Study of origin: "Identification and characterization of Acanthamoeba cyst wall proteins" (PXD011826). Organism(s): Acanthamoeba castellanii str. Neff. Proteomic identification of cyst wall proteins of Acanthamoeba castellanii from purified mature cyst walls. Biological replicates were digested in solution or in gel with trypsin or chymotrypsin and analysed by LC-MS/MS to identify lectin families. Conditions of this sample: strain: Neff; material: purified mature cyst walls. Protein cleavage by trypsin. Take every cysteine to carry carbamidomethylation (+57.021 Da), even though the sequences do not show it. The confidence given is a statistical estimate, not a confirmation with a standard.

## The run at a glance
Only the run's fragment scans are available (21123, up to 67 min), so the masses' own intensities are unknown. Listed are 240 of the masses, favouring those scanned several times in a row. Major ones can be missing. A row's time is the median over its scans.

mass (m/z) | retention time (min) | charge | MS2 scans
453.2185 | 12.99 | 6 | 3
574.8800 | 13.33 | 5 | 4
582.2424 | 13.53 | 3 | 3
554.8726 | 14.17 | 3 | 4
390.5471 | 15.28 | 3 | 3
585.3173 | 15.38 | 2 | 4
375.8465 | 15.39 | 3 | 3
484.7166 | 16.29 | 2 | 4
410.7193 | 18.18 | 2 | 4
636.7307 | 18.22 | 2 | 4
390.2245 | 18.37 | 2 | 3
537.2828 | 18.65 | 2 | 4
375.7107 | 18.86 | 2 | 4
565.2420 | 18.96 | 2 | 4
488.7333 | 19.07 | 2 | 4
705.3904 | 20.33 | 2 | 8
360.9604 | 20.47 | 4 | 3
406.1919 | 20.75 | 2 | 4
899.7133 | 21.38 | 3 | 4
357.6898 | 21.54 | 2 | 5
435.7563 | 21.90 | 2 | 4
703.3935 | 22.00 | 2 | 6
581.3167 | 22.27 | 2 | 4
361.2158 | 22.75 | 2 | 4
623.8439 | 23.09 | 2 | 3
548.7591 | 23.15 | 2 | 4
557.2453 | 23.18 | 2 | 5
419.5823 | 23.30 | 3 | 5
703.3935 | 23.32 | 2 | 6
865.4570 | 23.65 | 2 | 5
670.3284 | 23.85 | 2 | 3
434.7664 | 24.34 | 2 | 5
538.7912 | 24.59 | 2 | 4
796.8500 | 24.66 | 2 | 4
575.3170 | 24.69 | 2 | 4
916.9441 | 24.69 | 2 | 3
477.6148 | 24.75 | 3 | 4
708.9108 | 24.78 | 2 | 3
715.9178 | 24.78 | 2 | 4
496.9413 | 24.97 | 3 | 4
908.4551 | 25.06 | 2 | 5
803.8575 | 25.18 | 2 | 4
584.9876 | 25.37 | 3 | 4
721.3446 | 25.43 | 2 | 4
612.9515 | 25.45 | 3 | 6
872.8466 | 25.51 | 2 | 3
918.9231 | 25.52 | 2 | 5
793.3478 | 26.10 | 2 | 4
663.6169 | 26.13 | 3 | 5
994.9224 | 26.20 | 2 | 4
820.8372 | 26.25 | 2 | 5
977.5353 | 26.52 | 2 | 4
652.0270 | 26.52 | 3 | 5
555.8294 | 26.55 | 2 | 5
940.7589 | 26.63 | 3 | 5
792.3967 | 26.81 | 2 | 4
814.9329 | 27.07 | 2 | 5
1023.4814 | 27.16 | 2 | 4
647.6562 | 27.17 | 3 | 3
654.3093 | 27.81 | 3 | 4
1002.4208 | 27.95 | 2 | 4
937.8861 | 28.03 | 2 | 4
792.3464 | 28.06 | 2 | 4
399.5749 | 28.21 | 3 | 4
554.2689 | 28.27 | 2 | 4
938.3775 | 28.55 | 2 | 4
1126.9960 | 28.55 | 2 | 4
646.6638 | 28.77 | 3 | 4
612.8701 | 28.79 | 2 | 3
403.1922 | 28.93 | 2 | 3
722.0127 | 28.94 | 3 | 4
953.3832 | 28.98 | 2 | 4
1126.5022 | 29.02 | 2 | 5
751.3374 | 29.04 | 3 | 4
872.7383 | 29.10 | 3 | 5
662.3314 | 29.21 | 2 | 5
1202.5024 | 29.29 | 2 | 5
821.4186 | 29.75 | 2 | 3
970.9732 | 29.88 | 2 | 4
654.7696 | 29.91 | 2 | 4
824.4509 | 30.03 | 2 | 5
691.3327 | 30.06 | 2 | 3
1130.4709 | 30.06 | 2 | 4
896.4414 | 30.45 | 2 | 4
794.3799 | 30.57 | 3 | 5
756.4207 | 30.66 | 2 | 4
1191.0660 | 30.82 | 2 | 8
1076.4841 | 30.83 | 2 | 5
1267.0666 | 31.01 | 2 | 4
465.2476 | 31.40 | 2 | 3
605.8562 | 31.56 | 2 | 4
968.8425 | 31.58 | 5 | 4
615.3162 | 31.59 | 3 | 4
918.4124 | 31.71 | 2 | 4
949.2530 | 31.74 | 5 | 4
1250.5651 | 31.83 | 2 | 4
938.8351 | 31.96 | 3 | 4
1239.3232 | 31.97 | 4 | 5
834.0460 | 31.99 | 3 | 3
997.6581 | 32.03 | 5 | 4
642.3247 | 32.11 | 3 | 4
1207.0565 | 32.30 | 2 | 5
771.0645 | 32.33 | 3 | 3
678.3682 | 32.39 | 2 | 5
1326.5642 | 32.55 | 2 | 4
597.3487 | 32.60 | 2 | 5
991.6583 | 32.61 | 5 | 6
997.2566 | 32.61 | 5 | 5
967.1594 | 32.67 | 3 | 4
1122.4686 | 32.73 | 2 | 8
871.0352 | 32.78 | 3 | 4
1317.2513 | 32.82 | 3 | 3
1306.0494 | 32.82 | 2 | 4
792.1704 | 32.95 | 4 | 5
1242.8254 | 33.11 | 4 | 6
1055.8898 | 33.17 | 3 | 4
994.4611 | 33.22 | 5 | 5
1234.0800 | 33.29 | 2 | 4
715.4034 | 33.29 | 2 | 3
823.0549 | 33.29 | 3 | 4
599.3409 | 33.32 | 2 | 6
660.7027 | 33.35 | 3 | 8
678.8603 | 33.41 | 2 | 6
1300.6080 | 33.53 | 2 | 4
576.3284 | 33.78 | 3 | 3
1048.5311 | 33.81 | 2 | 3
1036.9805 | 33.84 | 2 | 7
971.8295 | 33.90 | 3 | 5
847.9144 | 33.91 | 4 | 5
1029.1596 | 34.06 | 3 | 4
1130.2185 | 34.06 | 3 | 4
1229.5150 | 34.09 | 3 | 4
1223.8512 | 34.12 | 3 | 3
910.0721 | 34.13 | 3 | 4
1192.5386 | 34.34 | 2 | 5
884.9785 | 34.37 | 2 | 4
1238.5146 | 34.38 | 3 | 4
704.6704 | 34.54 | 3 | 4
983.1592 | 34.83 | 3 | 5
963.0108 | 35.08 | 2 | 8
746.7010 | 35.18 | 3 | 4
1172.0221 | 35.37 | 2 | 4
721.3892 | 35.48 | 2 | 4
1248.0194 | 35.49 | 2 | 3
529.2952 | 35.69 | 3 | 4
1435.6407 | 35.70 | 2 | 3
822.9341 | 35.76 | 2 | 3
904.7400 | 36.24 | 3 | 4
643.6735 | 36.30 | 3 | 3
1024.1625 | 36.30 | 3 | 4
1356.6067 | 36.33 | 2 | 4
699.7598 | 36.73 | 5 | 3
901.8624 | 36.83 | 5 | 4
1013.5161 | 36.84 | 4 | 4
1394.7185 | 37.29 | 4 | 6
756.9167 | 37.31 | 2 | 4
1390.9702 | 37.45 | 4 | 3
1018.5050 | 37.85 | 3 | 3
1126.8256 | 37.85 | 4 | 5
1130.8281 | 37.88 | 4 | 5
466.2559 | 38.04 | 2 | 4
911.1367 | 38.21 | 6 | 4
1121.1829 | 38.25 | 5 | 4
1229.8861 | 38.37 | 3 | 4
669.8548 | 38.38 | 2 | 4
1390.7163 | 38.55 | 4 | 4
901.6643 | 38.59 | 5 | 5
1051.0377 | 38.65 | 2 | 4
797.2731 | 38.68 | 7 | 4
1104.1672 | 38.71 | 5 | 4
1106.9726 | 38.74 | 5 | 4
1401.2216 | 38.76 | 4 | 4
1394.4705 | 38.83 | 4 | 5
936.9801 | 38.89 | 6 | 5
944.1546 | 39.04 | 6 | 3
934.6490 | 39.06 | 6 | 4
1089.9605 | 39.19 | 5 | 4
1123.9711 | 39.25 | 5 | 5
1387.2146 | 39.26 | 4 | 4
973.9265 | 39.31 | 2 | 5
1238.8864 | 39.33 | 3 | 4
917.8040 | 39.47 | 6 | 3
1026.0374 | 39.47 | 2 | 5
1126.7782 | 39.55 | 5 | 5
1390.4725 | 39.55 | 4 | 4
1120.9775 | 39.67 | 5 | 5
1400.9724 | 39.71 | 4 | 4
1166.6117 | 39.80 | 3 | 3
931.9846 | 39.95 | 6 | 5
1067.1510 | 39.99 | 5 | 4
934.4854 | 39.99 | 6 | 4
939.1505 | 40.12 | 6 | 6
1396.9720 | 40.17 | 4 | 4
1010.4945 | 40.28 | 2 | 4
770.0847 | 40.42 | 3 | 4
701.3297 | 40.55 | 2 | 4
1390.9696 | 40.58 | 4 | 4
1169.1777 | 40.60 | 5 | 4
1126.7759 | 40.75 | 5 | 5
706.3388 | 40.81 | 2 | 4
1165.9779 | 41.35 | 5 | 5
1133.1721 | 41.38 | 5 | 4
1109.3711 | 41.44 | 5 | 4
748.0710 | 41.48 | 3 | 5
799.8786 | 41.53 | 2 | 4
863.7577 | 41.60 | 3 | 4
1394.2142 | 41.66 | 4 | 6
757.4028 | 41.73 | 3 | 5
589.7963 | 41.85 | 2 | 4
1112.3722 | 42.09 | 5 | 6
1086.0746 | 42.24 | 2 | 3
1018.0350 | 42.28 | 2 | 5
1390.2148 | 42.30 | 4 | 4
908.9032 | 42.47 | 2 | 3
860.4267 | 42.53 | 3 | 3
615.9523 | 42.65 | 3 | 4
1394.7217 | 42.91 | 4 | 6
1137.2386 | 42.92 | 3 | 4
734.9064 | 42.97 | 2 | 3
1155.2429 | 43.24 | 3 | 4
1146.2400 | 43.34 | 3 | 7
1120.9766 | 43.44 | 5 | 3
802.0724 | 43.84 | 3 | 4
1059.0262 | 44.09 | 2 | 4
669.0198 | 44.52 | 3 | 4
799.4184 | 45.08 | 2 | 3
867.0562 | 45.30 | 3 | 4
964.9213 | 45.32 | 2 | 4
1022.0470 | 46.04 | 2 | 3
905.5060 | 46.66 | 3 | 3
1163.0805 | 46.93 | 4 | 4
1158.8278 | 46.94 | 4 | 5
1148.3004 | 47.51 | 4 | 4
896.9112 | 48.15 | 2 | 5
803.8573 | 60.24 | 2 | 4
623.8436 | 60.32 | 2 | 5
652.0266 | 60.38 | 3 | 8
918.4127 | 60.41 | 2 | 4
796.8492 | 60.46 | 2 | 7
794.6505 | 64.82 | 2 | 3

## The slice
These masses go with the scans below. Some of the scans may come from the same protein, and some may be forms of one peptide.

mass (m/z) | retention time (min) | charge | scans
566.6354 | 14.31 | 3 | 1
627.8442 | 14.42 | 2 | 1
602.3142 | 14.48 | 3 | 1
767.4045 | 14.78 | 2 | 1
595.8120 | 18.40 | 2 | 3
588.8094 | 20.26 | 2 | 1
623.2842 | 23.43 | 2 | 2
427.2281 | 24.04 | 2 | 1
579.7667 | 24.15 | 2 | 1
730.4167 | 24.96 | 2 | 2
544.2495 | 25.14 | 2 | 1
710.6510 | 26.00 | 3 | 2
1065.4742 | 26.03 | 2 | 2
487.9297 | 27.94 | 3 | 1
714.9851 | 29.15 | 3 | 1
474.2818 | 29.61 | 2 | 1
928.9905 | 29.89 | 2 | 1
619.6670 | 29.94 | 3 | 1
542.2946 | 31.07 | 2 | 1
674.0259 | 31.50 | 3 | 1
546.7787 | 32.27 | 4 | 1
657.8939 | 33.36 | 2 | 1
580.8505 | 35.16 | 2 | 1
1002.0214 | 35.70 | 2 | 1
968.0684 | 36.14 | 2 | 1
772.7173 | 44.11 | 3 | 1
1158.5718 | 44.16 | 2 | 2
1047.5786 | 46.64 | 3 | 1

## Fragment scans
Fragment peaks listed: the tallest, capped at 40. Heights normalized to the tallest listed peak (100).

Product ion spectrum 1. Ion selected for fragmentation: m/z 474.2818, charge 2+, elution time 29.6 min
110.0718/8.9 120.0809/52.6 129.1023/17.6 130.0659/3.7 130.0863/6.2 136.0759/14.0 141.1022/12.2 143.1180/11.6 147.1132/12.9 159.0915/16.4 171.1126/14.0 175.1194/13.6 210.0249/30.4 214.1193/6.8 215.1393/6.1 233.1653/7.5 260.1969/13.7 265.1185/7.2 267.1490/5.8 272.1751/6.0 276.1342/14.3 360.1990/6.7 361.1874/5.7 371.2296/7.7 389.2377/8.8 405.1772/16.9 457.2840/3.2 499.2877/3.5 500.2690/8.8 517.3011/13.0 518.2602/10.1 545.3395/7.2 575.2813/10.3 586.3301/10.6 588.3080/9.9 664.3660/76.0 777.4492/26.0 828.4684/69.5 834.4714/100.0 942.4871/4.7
Candidates, best first:
1) LGIFQEIK [0.99]
Source protein: ethanolamine-phosphate cytidylyltransferase (ACA1_295260, L8HM00)
Identified fragments:
147.11,y1
260.20,y2
389.24,y3
517.30,y4
664.37,y5
777.45,y6
834.47,y7
171.11,b2
129.10,y1-H2O
130.09,y1-NH3
371.23,y3-H2O
499.29,y4-H2O
500.27,y4-NH3
143.12,a2
276.13,int FQ
405.18,int FQE
518.26,int IFQE
120.08,F immonium

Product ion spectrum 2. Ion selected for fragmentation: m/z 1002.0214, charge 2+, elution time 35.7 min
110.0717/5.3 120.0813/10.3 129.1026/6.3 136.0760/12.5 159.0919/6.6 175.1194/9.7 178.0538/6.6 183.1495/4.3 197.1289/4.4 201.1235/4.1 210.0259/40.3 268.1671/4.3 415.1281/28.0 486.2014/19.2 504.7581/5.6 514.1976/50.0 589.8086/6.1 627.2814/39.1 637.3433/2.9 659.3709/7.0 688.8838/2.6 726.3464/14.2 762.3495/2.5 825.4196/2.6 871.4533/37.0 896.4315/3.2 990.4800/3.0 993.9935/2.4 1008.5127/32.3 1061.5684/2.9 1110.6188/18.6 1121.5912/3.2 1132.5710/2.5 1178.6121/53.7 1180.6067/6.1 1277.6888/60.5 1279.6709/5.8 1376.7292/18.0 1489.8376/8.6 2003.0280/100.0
Candidates, best first:
1) [-17.0265]-QMGDVLVVGIHPDEEIIR [0.99]
Source protein: ethanolamine-phosphate cytidylyltransferase (ACA1_295260, L8HM00)
Identified fragments:
175.12,y1
659.37,y5
871.45,y7
1008.51,y8
1121.59,y9
1178.61,y10
589.81,y10²⁺
1277.69,y11
688.88,y12²⁺
1489.84,y13
415.13,b4
514.20,b5
627.28,b6
726.35,b7
825.42,b8
1132.57,b11
486.20,a5
2003.03,prec
110.07,H immonium

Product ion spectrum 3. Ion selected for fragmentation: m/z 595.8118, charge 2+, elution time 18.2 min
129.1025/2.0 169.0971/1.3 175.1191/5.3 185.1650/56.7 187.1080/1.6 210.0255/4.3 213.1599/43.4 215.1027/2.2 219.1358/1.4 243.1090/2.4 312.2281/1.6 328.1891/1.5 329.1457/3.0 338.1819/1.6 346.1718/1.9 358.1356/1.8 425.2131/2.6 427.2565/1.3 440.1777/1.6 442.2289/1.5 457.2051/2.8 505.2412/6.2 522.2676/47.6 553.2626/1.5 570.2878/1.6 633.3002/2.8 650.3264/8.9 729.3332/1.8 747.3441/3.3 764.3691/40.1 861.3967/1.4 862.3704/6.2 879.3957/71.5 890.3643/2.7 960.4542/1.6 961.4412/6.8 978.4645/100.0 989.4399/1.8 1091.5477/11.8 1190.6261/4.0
Candidates, best first:
1) VLVDNQPSYR [0.99]
Source protein: Uncharacterized protein (ACA1_083920, L8GYL6)
Identified fragments:
175.12,y1
338.18,y2
425.21,y3
522.27,y4
650.33,y5
764.37,y6
879.40,y7
978.46,y8
1091.55,y9
213.16,b2
312.23,b3
427.26,b4
505.24,y4-NH3
633.30,y5-NH3
747.34,y6-NH3
862.37,y7-NH3
960.45,y8-H2O
961.44,y8-NH3
185.17,a2
187.11,int VD-CO
215.10,int VD
243.11,int NQ
328.19,int LVD
329.15,int VDN
358.14,int DNQ
442.23,int LVDN
457.21,int VDNQ

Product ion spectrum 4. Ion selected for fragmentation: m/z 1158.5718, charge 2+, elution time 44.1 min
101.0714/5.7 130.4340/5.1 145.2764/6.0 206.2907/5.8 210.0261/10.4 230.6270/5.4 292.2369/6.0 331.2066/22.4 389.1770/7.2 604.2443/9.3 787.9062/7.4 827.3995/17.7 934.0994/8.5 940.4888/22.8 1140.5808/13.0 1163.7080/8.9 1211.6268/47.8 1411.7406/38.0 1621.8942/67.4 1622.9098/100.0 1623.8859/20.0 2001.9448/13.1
Candidates, best first:
1) DAQGCYPISIASIIFYADVGR [0.90]
Source protein: Uncharacterized protein (ACA1_083920, L8GYL6)
Identified fragments:
331.21,y3
827.40,y7
940.49,y8
1140.58,y10
1211.63,y11
1411.74,y13
1621.89,y15
101.07,Q immonium
1622.91,y15 isotope

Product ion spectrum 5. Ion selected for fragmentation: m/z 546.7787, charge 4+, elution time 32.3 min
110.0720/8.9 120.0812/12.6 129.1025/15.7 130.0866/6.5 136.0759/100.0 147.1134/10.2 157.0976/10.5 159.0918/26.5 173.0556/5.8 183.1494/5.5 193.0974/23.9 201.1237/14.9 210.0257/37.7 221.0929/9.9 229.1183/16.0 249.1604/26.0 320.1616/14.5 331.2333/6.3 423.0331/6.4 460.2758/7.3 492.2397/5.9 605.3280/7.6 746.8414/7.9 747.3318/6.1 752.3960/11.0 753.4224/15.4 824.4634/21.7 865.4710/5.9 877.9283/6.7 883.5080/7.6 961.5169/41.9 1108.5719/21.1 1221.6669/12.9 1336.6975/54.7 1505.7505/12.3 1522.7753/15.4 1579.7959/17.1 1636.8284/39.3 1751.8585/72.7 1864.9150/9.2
Candidates, best first:
1) VGYIDGGWDLFHAGHVEALK [0.99]
Source protein: ethanolamine-phosphate cytidylyltransferase (ACA1_295260, L8HM00)
Identified fragments:
147.11,y1
331.23,y3
460.28,y4
753.42,y7
824.46,y8
961.52,y9
1108.57,y10
1221.67,y11
1336.70,y12
1522.78,y13
1579.80,y14
1636.83,y15
1751.86,y16
1864.92,y17
157.10,b2
320.16,b3
130.09,y1-NH3
1505.75,y13-NH3
129.10,a2
173.06,int DG
193.10,int GY-CO
201.12,int ID-CO
221.09,int GY
229.12,int ID
110.07,H immonium
120.08,F immonium
136.08,Y immonium
159.09,W immonium

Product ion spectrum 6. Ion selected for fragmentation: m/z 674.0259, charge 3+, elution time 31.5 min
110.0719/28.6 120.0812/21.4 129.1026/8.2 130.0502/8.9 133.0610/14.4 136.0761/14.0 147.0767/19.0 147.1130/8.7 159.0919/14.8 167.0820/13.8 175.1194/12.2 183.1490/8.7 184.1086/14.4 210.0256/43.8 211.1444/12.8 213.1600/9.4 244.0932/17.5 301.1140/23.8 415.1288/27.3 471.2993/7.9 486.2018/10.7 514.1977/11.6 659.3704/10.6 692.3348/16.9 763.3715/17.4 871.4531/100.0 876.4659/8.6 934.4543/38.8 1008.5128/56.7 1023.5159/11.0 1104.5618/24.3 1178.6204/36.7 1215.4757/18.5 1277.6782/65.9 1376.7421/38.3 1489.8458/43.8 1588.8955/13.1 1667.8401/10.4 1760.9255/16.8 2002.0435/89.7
Compared with scan 2, the neutral mass is about 17.03 Da heavier. Shared peaks include scan 2's y1, y5, y7, y8, y10, y11 and y13.
Candidates, best first:
1) QMGDVLVVGIHPDEEIIR [0.99]
Source protein: ethanolamine-phosphate cytidylyltransferase (ACA1_295260, L8HM00)
Identified fragments:
175.12,y1
659.37,y5
871.45,y7
1008.51,y8
1178.62,y10
1277.68,y11
1376.74,y12
1489.85,y13
1588.90,y14
1760.93,y16
1104.56,y9-NH3
415.13,b4-NH3
514.20,b5-NH3
213.16,int VL
110.07,H immonium

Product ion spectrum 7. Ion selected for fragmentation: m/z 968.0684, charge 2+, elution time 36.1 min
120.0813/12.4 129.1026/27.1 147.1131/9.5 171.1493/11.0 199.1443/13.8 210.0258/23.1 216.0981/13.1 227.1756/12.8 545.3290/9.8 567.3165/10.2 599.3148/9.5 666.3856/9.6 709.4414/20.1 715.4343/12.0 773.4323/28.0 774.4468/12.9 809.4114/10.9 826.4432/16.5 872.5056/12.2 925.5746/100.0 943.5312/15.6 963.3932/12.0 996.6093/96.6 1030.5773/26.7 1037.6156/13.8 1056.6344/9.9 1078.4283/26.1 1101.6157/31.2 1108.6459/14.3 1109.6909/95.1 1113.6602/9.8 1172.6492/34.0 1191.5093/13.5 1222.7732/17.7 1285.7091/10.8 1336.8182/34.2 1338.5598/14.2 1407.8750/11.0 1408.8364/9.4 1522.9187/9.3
Candidates, best first:
1) VVSQNANLLAPIAVDAVLK [0.99]
Source protein: T-complex protein 1 subunit delta (ACA1_290270, L8HKR4)
Identified fragments:
147.11,y1
545.33,y5
715.43,y7
925.57,y9
996.61,y10
1109.69,y11
1222.77,y12
1336.82,y13
199.14,b2
599.31,b6
826.44,b8
129.10,y1-H2O
809.41,b8-NH3
171.15,a2
216.10,int SQ
227.18,int LL
567.32,int PIAVDA

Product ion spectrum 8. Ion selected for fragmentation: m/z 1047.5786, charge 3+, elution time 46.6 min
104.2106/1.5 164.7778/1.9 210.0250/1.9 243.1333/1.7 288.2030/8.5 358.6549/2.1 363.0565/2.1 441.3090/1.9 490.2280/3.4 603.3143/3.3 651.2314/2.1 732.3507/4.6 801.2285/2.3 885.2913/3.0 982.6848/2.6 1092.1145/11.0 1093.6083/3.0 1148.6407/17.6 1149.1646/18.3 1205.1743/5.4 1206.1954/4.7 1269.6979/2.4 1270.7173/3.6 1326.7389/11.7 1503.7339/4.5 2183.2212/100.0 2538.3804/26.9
Candidates, best first:
1) AFAEALEIIPYTLAENAGLRPIAIVTDLR [0.90]
Source protein: T-complex protein 1 subunit delta (ACA1_290270, L8HKR4)
Identified fragments:
288.20,y2
2183.22,y20
1092.11,y20²⁺
1148.64,y21²⁺
1205.17,y22²⁺
490.23,b5
603.31,b6
732.35,b7
2538.38,b24
1269.70,b24²⁺
243.13,int LE

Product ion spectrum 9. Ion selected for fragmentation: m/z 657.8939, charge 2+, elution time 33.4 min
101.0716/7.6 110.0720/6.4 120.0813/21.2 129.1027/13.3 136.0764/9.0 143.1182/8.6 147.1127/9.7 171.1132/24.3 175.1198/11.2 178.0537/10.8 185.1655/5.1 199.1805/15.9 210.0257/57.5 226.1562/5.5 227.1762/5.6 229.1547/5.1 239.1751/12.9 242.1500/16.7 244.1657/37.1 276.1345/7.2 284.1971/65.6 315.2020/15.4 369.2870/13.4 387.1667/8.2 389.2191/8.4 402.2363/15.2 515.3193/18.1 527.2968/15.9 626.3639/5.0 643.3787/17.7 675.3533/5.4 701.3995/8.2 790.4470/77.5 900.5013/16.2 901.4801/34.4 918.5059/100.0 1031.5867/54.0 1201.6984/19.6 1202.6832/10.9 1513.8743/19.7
Candidates, best first:
1) IGLIQFQLSAPK [0.99]
Source protein: T-complex protein 1 subunit delta (ACA1_290270, L8HKR4)
Identified fragments:
147.11,y1
244.17,y2
315.20,y3
402.24,y4
515.32,y5
643.38,y6
790.45,y7
918.51,y8
1031.59,y9
1201.70,y11
171.11,b2
284.20,b3
129.10,y1-H2O
226.16,y2-H2O
900.50,y8-H2O
901.48,y8-NH3
143.12,a2
199.18,int LI-CO
227.18,int LI
242.15,int IQ
276.13,int QF
389.22,int IQF
101.07,Q immonium
120.08,F immonium

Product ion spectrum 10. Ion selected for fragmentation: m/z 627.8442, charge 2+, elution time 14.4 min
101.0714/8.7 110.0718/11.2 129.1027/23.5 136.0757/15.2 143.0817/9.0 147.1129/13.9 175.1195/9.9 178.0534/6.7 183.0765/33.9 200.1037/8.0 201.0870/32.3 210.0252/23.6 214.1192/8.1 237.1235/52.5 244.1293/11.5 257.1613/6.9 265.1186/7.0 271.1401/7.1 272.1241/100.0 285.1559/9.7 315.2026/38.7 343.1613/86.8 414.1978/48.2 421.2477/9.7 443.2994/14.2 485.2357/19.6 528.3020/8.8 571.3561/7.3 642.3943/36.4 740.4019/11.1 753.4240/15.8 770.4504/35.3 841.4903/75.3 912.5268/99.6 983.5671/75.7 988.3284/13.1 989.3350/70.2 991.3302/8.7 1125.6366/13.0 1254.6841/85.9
Candidates, best first:
1) [+42.0106]-SAAAAAQAQKPAK [0.99]
Source protein: T-complex protein 1 subunit delta (ACA1_290270, L8HKR4)
Identified fragments:
147.11,y1
315.20,y3
443.30,y4
571.36,y5
642.39,y6
770.45,y7
841.49,y8
421.25,y8²⁺
912.53,y9
983.57,y10
1125.64,y12
201.09,b2
272.12,b3
343.16,b4
414.20,b5
485.24,b6
129.10,y1-H2O
753.42,y7-NH3
183.08,b2-H2O
244.13,a3
1254.68,prec
143.08,int AA
200.10,int AQ
214.12,int AAA
257.16,int QK
271.14,int AAQ
285.16,int AAAA
101.07,Q immonium

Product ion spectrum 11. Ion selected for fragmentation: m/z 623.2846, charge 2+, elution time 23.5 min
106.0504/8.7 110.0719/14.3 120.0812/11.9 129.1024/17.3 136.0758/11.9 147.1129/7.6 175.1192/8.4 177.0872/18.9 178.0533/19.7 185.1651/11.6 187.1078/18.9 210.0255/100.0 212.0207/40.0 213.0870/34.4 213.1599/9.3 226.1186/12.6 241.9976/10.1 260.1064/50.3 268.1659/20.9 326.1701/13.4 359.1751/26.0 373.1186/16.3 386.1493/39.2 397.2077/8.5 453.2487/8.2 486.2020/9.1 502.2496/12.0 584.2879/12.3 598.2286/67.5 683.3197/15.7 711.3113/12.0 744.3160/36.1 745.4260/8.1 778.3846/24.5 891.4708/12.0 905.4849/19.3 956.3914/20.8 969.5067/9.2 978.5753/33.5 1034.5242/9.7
Candidates, best first:
1) VCVPQCPDIAS [0.99]
Source protein: Uncharacterized protein (ACA1_083920, L8GYL6)
Identified fragments:
106.05,y1
177.09,y2
502.25,y5
260.11,b2
359.18,b3
584.29,b5
744.32,b6
956.39,b8
326.17,int PDI
373.12,int CPD
386.15,int PQC
397.21,int PDIA
486.20,int CPDI
598.23,int PQCPD
711.31,int PQCPDI

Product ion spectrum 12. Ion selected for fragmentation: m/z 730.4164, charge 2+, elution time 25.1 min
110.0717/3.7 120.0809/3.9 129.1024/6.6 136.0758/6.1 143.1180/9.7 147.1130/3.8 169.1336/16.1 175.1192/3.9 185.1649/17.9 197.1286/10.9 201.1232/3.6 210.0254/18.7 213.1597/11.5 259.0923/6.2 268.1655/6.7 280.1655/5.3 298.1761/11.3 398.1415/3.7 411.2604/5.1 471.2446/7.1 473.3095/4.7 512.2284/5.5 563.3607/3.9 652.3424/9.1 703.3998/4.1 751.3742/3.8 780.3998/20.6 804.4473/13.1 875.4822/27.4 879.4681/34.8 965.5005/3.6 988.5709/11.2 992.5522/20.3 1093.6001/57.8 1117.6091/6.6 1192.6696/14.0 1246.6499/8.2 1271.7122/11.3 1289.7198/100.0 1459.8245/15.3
Candidates, best first:
1) LVEEIATTEGGIVK with an M+1 precursor [0.90]
Source protein: T-complex protein 1 subunit delta (ACA1_290270, L8HKR4)
Identified fragments:
147.11,y1
473.31,y5
703.40,y7
804.45,y8
875.48,y9
988.57,y10
1117.61,y11
1246.65,y12
213.16,b2
471.24,b4
129.10,y1-H2O
185.16,a2

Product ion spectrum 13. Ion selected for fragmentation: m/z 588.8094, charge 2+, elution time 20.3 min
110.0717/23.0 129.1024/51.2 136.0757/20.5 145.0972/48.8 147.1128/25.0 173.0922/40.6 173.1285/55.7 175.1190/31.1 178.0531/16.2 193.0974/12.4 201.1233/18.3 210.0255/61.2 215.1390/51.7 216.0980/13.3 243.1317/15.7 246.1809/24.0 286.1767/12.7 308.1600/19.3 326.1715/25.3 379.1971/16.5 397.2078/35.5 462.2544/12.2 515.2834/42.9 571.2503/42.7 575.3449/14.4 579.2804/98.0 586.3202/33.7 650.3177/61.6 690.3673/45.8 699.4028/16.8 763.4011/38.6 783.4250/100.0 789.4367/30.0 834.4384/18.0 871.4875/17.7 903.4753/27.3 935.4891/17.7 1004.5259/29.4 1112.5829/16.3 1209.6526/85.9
Candidates, best first:
1) TATNVDLTDVK [0.99]
Source protein: T-complex protein 1 subunit delta (ACA1_290270, L8HKR4)
Identified fragments:
147.11,y1
246.18,y2
462.25,y4
575.34,y5
690.37,y6
789.44,y7
903.48,y8
1004.53,y9
173.09,b2
129.10,y1-H2O
145.10,a2
Looks chimeric with: ELTALAPSTM[+15.9949]K (2+), giving b2 243.13, y5 579.28, y6 650.32, y7 763.40, b8 783.43, y8 834.44, y9 935.49

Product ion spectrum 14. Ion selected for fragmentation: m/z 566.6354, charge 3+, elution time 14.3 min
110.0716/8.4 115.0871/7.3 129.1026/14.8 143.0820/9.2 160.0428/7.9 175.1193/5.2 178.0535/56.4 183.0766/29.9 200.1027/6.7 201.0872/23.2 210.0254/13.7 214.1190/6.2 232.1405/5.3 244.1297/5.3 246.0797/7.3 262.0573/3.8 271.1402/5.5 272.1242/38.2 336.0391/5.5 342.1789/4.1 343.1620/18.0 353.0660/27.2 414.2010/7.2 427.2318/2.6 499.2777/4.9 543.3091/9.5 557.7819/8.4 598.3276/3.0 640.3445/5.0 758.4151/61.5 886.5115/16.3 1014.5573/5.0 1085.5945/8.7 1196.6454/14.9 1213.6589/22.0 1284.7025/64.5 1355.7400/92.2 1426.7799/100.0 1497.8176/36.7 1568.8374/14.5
Against scan 10, this peptide measures about 443.21 Da heavier. Recurring here: scan 10's b2, b3, b4 and b5. Moved by the same mass: scan 10's y3 to 758.42 (y7 here), y4 to 886.51 (y8 here), y7 to 1213.66 (y11 here), y8 to 1284.70 (y12 here), y9 to 1355.74 (y13 here).
Candidates, best first:
1) [+42.0106]-SAAAAAQAQKPAKTEGR [0.99]
Source protein: T-complex protein 1 subunit delta (ACA1_290270, L8HKR4)
Identified fragments:
175.12,y1
232.14,y2
758.42,y7
886.51,y8
543.31,y10²⁺
1213.66,y11
1284.70,y12
1355.74,y13
1426.78,y14
1497.82,y15
1568.84,y16
201.09,b2
272.12,b3
343.16,b4
414.20,b5
499.28,y9-NH3²⁺
1196.65,y11-NH3
598.33,y11-H2O²⁺
183.08,b2-H2O
244.13,a3
115.09,int AA-CO
143.08,int AA
200.10,int AQ
214.12,int AAA
271.14,int AAQ
342.18,int AAAQ

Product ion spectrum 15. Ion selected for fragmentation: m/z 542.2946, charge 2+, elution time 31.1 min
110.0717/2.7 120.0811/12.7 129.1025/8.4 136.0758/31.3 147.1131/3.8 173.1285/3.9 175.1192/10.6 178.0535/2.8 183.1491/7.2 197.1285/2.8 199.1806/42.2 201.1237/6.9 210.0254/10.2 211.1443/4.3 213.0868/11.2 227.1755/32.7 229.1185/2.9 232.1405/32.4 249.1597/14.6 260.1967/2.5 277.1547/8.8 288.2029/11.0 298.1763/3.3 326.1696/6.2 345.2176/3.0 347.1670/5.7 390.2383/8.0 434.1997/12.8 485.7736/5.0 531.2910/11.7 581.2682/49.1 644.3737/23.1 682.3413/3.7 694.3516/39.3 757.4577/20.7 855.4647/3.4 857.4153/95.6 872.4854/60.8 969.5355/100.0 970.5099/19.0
Candidates, best first:
1) ILYLFSN[+0.9840]GR [0.99]
Source protein: ethanolamine-phosphate cytidylyltransferase (ACA1_295260, L8HM00)
Identified fragments:
175.12,y1
232.14,y2
347.17,y3
434.20,y4
581.27,y5
694.35,y6
857.42,y7
227.18,b2
390.24,b3
199.18,a2
249.16,int LY-CO
277.15,int LY
120.08,F immonium
136.08,Y immonium

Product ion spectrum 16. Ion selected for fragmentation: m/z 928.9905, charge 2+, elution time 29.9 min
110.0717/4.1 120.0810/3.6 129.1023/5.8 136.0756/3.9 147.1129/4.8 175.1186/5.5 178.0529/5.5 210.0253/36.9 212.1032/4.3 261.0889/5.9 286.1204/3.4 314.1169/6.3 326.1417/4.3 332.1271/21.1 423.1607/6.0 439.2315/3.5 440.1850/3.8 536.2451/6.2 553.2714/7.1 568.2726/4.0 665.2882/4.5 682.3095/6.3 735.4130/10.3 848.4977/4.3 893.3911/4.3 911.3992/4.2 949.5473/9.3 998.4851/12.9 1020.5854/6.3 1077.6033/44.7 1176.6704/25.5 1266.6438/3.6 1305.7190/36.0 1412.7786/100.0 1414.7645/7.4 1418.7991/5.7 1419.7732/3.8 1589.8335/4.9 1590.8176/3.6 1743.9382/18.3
Candidates, best first:
1) EMAIPVELNDRESLLK [0.90]
Source protein: T-complex protein 1 subunit delta (ACA1_290270, L8HKR4)
Identified fragments:
147.11,y1
1412.78,y12
261.09,b2
332.13,b3
129.10,y1-H2O
314.12,b3-H2O
Looks chimeric with: NPGGNIEVGATLGAGYIVR (2+), giving y1 175.12, b2 212.10, b6 553.27, y7 735.41, y8 848.50, y9 949.55, y10 1020.59, y11 1077.60, y12 1176.67, y13 1305.72, y14 1418.80, y18 1743.94

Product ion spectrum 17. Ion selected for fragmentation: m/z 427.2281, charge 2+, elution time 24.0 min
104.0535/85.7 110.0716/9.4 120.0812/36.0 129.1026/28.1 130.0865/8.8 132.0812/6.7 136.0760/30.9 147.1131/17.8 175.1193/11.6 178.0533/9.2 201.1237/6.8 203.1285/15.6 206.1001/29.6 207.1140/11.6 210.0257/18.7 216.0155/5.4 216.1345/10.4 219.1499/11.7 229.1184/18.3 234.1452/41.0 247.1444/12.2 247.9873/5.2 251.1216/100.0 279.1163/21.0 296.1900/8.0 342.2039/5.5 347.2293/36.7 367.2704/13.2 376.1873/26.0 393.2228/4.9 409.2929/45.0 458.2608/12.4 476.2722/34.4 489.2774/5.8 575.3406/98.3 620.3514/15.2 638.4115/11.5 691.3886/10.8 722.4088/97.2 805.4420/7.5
Candidates, best first:
1) MFVELSK [0.99]
Source protein: T-complex protein 1 subunit delta (ACA1_290270, L8HKR4)
Identified fragments:
147.11,y1
234.15,y2
347.23,y3
476.27,y4
575.34,y5
722.41,y6
279.12,b2
129.10,y1-H2O
130.09,y1-NH3
216.13,y2-H2O
458.26,y4-H2O
251.12,a2
201.12,int LS
219.15,int FV-CO
229.12,int VE
247.14,int FV
342.20,int VEL
376.19,int FVE
104.05,M immonium
120.08,F immonium

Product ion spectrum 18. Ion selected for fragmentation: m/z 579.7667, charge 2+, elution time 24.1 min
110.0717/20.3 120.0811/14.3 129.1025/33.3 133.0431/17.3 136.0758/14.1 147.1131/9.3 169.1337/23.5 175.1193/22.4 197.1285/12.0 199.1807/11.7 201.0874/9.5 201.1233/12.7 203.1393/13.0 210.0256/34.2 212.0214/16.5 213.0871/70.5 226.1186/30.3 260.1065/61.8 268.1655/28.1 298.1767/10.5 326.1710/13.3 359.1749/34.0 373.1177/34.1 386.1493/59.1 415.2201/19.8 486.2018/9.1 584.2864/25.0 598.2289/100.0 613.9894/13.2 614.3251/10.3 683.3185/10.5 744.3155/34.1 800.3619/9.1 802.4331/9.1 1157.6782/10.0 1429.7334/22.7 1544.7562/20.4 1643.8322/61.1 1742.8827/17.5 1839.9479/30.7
Compared with scan 11, the neutral mass is about 87.04 Da lighter. Shared peaks include scan 11's b2, b3, b5 and b6. Moved by the same mass: that scan's y5 to 415.22 (y4 here).
Candidates, best first:
1) VCVPQCPDIA [0.99]
Source protein: Uncharacterized protein (ACA1_083920, L8GYL6)
Identified fragments:
203.14,y2
415.22,y4
800.36,y7
260.11,b2
359.17,b3
584.29,b5
744.32,b6
133.04,C(cam) immonium

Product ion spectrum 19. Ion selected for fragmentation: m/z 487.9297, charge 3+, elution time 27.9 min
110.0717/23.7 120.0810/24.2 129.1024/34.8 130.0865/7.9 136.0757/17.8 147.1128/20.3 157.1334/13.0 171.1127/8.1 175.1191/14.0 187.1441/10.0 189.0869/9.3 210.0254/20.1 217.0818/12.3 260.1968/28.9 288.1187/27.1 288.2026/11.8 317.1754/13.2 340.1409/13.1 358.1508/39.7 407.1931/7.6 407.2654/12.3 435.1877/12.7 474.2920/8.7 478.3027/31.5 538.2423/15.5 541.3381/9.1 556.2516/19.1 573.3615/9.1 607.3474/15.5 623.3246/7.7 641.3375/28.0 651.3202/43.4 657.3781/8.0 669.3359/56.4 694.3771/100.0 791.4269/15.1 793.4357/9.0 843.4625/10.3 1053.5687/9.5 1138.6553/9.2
Candidates, best first:
1) GYHPTLVSEAFLK [0.99]
Source protein: T-complex protein 1 subunit delta (ACA1_290270, L8HKR4)
Identified fragments:
147.11,y1
260.20,y2
407.27,y3
478.30,y4
607.35,y5
694.38,y6
358.15,b3
556.25,b5
669.34,b6
129.10,y1-H2O
130.09,y1-NH3
340.14,b3-H2O
538.24,b5-H2O
651.32,b6-H2O
641.34,a6
189.09,int SE-CO
217.08,int SE
288.12,int SEA
435.19,int SEAF
110.07,H immonium
120.08,F immonium
136.08,Y immonium

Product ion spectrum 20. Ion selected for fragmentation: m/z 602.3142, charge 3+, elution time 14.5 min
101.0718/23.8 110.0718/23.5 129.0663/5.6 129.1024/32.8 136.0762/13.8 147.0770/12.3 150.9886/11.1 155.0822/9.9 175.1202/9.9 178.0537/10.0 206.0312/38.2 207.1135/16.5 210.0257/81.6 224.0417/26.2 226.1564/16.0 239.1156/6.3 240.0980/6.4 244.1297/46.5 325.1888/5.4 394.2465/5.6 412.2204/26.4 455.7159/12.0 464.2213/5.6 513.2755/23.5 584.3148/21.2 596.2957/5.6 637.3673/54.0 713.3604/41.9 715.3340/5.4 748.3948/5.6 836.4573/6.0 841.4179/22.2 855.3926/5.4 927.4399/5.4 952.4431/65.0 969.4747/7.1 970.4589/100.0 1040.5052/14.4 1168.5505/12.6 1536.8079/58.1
Candidates, best first:
1) DRQIAEQQAQPKPAPQ [0.99]
Source protein: ethanolamine-phosphate cytidylyltransferase (ACA1_295260, L8HM00)
Identified fragments:
147.08,y1
244.13,y2
412.22,y4
637.37,y6
836.46,y8
513.28,b4
584.31,b5
713.36,b6
841.42,b7
969.47,b8
1040.51,b9
1168.55,b10
129.07,y1-H2O
748.39,y7-NH3
952.44,b8-NH3
394.25,int PKPA
101.07,Q immonium

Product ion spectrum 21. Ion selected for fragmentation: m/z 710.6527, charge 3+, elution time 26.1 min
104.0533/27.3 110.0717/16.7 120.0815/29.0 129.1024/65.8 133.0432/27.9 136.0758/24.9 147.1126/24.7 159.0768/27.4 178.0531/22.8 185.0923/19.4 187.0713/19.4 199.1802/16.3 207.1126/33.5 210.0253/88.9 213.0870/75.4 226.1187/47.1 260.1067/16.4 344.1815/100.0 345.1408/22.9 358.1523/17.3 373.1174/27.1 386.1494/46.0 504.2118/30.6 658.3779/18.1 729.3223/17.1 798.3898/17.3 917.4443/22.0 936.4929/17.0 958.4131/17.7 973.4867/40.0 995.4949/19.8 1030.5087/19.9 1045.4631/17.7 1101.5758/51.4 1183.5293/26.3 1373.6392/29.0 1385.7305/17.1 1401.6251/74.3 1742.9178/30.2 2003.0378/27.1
Candidates, best first:
1) SAGEVCPADRVCVPQCPDI [0.90]
Source protein: Uncharacterized protein (ACA1_083920, L8GYL6)
Identified fragments:
344.18,y3
504.21,y4
729.32,y6
159.08,b2
345.14,b4
1401.63,b13
1373.64,a13
373.12,int CPD
386.15,int PQC
133.04,C(cam) immonium

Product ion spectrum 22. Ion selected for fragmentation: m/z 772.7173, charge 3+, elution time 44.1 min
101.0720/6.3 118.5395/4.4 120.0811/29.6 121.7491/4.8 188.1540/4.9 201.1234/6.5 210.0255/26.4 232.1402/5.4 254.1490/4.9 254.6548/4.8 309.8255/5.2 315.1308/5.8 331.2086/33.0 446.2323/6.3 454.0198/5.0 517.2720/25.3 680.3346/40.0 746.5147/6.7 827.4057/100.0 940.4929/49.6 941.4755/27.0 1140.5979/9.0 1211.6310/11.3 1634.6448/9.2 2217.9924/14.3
The same neutral mass as scan 4, in a different charge state and at about the same time. Recurring here: that scan's y3, y7, y8, y10 and y11.
Candidates, best first:
1) DAQGCYPISIASIIFYADVGR [0.99]
Source protein: Uncharacterized protein (ACA1_083920, L8GYL6)
Identified fragments:
232.14,y2
331.21,y3
446.23,y4
517.27,y5
680.33,y6
827.41,y7
940.49,y8
1140.60,y10
1211.63,y11
315.13,b3
201.12,int IS
101.07,Q immonium
120.08,F immonium

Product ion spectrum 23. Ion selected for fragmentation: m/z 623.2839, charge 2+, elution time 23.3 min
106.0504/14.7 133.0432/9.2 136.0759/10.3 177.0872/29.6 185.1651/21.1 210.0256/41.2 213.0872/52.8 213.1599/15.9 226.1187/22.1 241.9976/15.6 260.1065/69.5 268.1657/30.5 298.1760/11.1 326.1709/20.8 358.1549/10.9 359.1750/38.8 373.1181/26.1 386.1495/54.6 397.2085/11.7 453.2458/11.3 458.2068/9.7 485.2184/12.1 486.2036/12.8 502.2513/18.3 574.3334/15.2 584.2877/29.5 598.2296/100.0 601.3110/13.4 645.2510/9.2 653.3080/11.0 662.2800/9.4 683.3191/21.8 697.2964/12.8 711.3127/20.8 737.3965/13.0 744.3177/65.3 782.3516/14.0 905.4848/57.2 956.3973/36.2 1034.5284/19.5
The same precursor as scan 11 and at about the same time. Recurring here: that scan's b2, b3, b5, b6, b8, y1, y2 and y5.
Candidates, best first:
1) VCVPQCPDIAS [0.99]
Source protein: Uncharacterized protein (ACA1_083920, L8GYL6)
Identified fragments:
106.05,y1
177.09,y2
502.25,y5
662.28,y6
260.11,b2
359.18,b3
584.29,b5
744.32,b6
956.40,b8
326.17,int PDI
373.12,int CPD
386.15,int PQC
397.21,int PDIA
485.22,int CVPQ
486.20,int CPDI
598.23,int PQCPD
711.31,int PQCPDI
133.04,C(cam) immonium

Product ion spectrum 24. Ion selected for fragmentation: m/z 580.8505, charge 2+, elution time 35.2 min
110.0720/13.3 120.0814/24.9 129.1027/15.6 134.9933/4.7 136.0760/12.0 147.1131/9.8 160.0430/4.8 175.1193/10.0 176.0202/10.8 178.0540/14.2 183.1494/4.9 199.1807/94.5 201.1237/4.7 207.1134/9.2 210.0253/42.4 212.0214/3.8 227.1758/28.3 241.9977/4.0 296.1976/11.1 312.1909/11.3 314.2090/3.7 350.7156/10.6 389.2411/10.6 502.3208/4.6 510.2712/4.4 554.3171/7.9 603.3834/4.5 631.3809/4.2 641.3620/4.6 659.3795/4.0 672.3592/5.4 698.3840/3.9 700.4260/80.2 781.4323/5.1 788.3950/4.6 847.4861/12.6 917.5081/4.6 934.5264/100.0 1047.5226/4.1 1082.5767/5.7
Candidates, best first:
1) LLSFPTLLEK [0.99]
Source protein: ATPase ASNA1 homolog (ACA1_290910, L8HKV9)
Identified fragments:
147.11,y1
389.24,y3
502.32,y4
700.43,y6
350.72,y6²⁺
847.49,y7
934.53,y8
227.18,b2
314.21,b3
659.38,b6
129.10,y1-H2O
917.51,y8-NH3
296.20,b3-H2O
641.36,b6-H2O
199.18,a2
631.38,a6
201.12,int LS
312.19,int PTL
554.32,int PTLLE
120.08,F immonium

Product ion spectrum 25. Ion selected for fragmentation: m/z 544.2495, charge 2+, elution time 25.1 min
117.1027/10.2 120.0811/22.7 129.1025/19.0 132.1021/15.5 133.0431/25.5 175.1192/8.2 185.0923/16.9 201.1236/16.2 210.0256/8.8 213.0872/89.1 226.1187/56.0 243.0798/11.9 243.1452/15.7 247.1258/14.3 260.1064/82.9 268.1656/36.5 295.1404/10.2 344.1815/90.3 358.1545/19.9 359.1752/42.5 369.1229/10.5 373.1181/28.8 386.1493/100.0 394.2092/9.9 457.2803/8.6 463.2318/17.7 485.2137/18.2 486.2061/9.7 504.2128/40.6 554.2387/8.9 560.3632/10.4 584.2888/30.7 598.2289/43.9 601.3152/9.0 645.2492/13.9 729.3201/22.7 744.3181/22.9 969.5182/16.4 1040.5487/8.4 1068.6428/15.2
Relative to scan 18, this peptide measures about 71.03 Da lighter. The peaks in common include scan 18's b2, b3, b5 and b6. Shifted by that mass: that scan's y2 to 132.10 (y1 here), y4 to 344.18 (y3 here), y7 to 729.32 (y6 here).
Candidates, best first:
1) VCVPQCPDI [0.99]
Source protein: Uncharacterized protein (ACA1_083920, L8GYL6)
Identified fragments:
132.10,y1
247.13,y2
344.18,y3
504.21,y4
729.32,y6
260.11,b2
359.18,b3
584.29,b5
744.32,b6
486.21,y4-H2O
373.12,int CPD
386.15,int PQC
598.23,int PQCPD
133.04,C(cam) immonium

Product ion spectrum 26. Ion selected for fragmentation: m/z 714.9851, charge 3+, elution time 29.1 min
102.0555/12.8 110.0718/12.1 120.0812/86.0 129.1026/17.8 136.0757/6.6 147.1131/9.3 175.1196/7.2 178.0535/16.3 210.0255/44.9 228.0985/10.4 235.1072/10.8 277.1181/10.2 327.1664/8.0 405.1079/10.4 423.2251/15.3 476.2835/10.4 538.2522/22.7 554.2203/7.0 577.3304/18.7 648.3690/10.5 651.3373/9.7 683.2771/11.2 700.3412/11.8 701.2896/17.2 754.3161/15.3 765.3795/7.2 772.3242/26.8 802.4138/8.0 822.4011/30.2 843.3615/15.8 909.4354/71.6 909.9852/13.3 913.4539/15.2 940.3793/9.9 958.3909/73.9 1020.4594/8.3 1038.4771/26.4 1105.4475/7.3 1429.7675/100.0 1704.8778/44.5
Candidates, best first:
1) EAHTDFAADFESGNIDFEK [0.90]
Source protein: Uncharacterized protein (ACA1_092840, L8GI43)
Identified fragments:
147.11,y1
423.23,y3
538.25,y4
651.34,y5
765.38,y6
822.40,y7
909.44,y8
1038.48,y9
554.22,b5
701.29,b6
772.32,b7
843.36,b8
958.39,b9
129.10,y1-H2O
1020.46,y9-H2O
683.28,b6-H2O
754.32,b7-H2O
940.38,b9-H2O
102.06,a1
277.12,int FE
110.07,H immonium
120.08,F immonium

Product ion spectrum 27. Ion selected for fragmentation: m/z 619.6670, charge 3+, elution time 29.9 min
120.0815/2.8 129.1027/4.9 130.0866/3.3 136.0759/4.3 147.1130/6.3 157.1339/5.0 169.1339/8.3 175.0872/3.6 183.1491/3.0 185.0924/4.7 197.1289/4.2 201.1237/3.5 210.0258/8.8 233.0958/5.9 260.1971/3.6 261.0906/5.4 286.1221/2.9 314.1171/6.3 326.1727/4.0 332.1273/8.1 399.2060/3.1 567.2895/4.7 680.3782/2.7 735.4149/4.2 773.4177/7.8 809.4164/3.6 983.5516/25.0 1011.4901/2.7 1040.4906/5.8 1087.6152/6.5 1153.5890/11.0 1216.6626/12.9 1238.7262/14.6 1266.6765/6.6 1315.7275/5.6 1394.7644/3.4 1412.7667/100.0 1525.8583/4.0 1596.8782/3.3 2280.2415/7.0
The same neutral mass as scan 16, in a different charge state and at about the same time. Recurring here: that scan's b2, b3, y1 and y12.
Candidates, best first:
1) EMAIPVELNDRESLLK [0.99]
Source protein: T-complex protein 1 subunit delta (ACA1_290270, L8HKR4)
Identified fragments:
147.11,y1
260.20,y2
1087.62,y9
1216.66,y10
1315.73,y11
1412.77,y12
1525.86,y13
1596.88,y14
261.09,b2
332.13,b3
129.10,y1-H2O
130.09,y1-NH3
1394.76,y12-H2O
314.12,b3-H2O
233.10,a2
169.13,int PV-CO
197.13,int PV
201.12,int SL
326.17,int PVE

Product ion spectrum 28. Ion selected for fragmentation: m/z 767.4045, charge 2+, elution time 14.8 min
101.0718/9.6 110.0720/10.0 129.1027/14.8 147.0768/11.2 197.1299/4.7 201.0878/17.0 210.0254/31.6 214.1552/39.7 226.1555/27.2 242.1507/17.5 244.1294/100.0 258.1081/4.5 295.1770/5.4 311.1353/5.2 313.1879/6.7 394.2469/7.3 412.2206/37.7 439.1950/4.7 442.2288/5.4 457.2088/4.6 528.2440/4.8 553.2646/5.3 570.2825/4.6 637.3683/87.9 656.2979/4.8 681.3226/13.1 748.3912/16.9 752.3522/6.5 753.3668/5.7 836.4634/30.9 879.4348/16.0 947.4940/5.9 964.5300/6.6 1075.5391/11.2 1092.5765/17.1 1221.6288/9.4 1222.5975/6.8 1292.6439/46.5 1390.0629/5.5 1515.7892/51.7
Against scan 20, the neutral mass is about 271.13 Da lighter. Recurring here: that scan's y1, y2, y4, y6 and y8. Moved by the same mass: scan 20's b4 to 242.15 (b2 here), b5 to 313.19 (b3 here), b6 to 442.23 (b4 here).
Candidates, best first:
1) QIAEQQAQPKPAPQ [0.99]
Source protein: ethanolamine-phosphate cytidylyltransferase (ACA1_295260, L8HM00)
Identified fragments:
147.08,y1
244.13,y2
412.22,y4
637.37,y6
836.46,y8
964.53,y9
1092.58,y10
1221.63,y11
242.15,b2
313.19,b3
442.23,b4
947.49,y9-NH3
295.18,b3-H2O
553.26,b5-NH3
681.32,b6-NH3
752.35,b7-NH3
879.43,b8-H2O
101.07,a1
214.16,a2
201.09,int AE
226.16,int PK
258.11,int EQ
394.25,int PKPA
457.21,int AEQQ

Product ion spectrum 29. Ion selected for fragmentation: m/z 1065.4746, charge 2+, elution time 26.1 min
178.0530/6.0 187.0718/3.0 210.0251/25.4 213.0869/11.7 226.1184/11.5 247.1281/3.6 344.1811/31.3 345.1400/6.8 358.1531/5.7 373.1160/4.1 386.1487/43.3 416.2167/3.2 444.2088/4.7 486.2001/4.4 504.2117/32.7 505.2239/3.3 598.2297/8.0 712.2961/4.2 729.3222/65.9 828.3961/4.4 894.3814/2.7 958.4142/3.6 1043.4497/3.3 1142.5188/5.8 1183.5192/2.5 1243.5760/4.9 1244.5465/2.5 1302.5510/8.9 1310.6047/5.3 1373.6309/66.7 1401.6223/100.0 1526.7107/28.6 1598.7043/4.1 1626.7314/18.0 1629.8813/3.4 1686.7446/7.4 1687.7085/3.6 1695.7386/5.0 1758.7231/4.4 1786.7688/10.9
Same neutral mass as scan 21, at another charge and at about the same time. Recurring here: scan 21's b4, b13, y3, y4 and y6.
Candidates, best first:
1) SAGEVCPADRVCVPQCPDI [0.99]
Source protein: Uncharacterized protein (ACA1_083920, L8GYL6)
Identified fragments:
247.13,y2
344.18,y3
504.21,y4
729.32,y6
828.40,y7
1243.58,y10
1526.71,y13
1686.74,y14
345.14,b4
444.21,b5
1043.45,b10
1142.52,b11
1302.55,b12
1401.62,b13
1626.73,b15
1786.77,b16
486.20,y4-H2O
712.30,y6-NH3
416.22,a5
1373.63,a13
187.07,int GE
213.09,int PD
226.12,int PQ
373.12,int CPD
386.15,int PQC
598.23,int PQCPD

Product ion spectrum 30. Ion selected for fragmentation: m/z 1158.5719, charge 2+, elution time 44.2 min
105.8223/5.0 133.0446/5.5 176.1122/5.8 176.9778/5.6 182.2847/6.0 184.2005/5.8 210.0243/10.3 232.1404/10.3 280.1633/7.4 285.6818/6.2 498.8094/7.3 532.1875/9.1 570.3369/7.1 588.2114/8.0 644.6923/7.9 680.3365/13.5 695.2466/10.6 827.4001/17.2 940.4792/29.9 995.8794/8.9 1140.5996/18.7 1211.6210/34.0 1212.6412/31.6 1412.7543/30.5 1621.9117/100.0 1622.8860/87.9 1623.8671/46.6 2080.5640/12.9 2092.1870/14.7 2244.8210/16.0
Same precursor as scan 4 and at about the same time. The peaks in common include that scan's y7, y8, y10, y11 and y15.
Candidates, best first:
1) DAQGCYPISIASIIFYADVGR [0.90]
Source protein: Uncharacterized protein (ACA1_083920, L8GYL6)
Identified fragments:
232.14,y2
680.34,y6
827.40,y7
940.48,y8
1140.60,y10
1211.62,y11
1621.91,y15
532.19,b5
695.25,b6
133.04,C(cam) immonium

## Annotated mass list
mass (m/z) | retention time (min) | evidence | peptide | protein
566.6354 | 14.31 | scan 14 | [+42.0106]-SAAAAAQAQKPAKTEGR | T-complex protein 1 subunit delta (L8HKR4)
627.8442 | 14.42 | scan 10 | [+42.0106]-SAAAAAQAQKPAK | T-complex protein 1 subunit delta (L8HKR4)
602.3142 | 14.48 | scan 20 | DRQIAEQQAQPKPAPQ | ethanolamine-phosphate cytidylyltransferase (L8HM00)
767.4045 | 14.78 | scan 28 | QIAEQQAQPKPAPQ | ethanolamine-phosphate cytidylyltransferase (L8HM00)
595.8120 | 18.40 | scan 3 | VLVDNQPSYR | Uncharacterized protein (L8GYL6)
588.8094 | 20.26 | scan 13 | TATNVDLTDVK | T-complex protein 1 subunit delta (L8HKR4)
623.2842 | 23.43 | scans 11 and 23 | VCVPQCPDIAS | Uncharacterized protein (L8GYL6)
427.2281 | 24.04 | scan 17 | MFVELSK | T-complex protein 1 subunit delta (L8HKR4)
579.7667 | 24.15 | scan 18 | VCVPQCPDIA | Uncharacterized protein (L8GYL6)
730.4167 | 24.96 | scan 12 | LVEEIATTEGGIVK with an M+1 precursor | T-complex protein 1 subunit delta (L8HKR4)
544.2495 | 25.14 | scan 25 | VCVPQCPDI | Uncharacterized protein (L8GYL6)
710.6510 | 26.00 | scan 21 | SAGEVCPADRVCVPQCPDI | Uncharacterized protein (L8GYL6)
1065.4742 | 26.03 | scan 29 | SAGEVCPADRVCVPQCPDI | Uncharacterized protein (L8GYL6)
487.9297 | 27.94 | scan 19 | GYHPTLVSEAFLK | T-complex protein 1 subunit delta (L8HKR4)
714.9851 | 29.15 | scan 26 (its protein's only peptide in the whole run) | EAHTDFAADFESGNIDFEK | Uncharacterized protein (L8GI43) (rests on one peptide)
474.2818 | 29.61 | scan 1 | LGIFQEIK | ethanolamine-phosphate cytidylyltransferase (L8HM00)
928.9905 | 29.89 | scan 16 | EMAIPVELNDRESLLK | T-complex protein 1 subunit delta (L8HKR4)
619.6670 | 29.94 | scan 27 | EMAIPVELNDRESLLK | T-complex protein 1 subunit delta (L8HKR4)
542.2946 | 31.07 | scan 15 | ILYLFSN[+0.9840]GR | ethanolamine-phosphate cytidylyltransferase (L8HM00)
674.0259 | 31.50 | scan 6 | QMGDVLVVGIHPDEEIIR | ethanolamine-phosphate cytidylyltransferase (L8HM00)
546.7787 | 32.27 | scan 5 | VGYIDGGWDLFHAGHVEALK | ethanolamine-phosphate cytidylyltransferase (L8HM00)
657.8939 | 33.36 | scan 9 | IGLIQFQLSAPK | T-complex protein 1 subunit delta (L8HKR4)
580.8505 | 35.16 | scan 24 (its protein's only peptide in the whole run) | LLSFPTLLEK | ATPase ASNA1 homolog (L8HKV9) (rests on one peptide)
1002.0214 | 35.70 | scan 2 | [-17.0265]-QMGDVLVVGIHPDEEIIR | ethanolamine-phosphate cytidylyltransferase (L8HM00)
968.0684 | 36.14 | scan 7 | VVSQNANLLAPIAVDAVLK | T-complex protein 1 subunit delta (L8HKR4)
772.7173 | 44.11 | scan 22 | DAQGCYPISIASIIFYADVGR | Uncharacterized protein (L8GYL6)
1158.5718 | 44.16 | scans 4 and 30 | DAQGCYPISIASIIFYADVGR | Uncharacterized protein (L8GYL6)
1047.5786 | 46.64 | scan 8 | AFAEALEIIPYTLAENAGLRPIAIVTDLR | T-complex protein 1 subunit delta (L8HKR4)

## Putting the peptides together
- Scans 1, 2, 5, 6, 15, 20 and 28: 6 peptides of ethanolamine-phosphate cytidylyltransferase (ACA1_295260, L8HM00). These scans cover residues 42-59, 183-191, 199-218, 312-319 and 351-366 of its 366 residues.
- Scans 3, 4, 11, 18, 21, 22, 23, 25, 29 and 30: 6 peptides of Uncharacterized protein (ACA1_083920, L8GYL6). These scans cover residues 79-99 and 124-154 of its 185 residues.
- Scans 7, 8, 9, 10, 12, 13, 14, 16, 17, 19 and 27: 10 peptides of T-complex protein 1 subunit delta (ACA1_290270, L8HKR4). These scans cover residues 2-18, 68-74, 105-117, 128-143, 153-171, 177-187, 226-237, 341-354 and 432-460 of its 518 residues.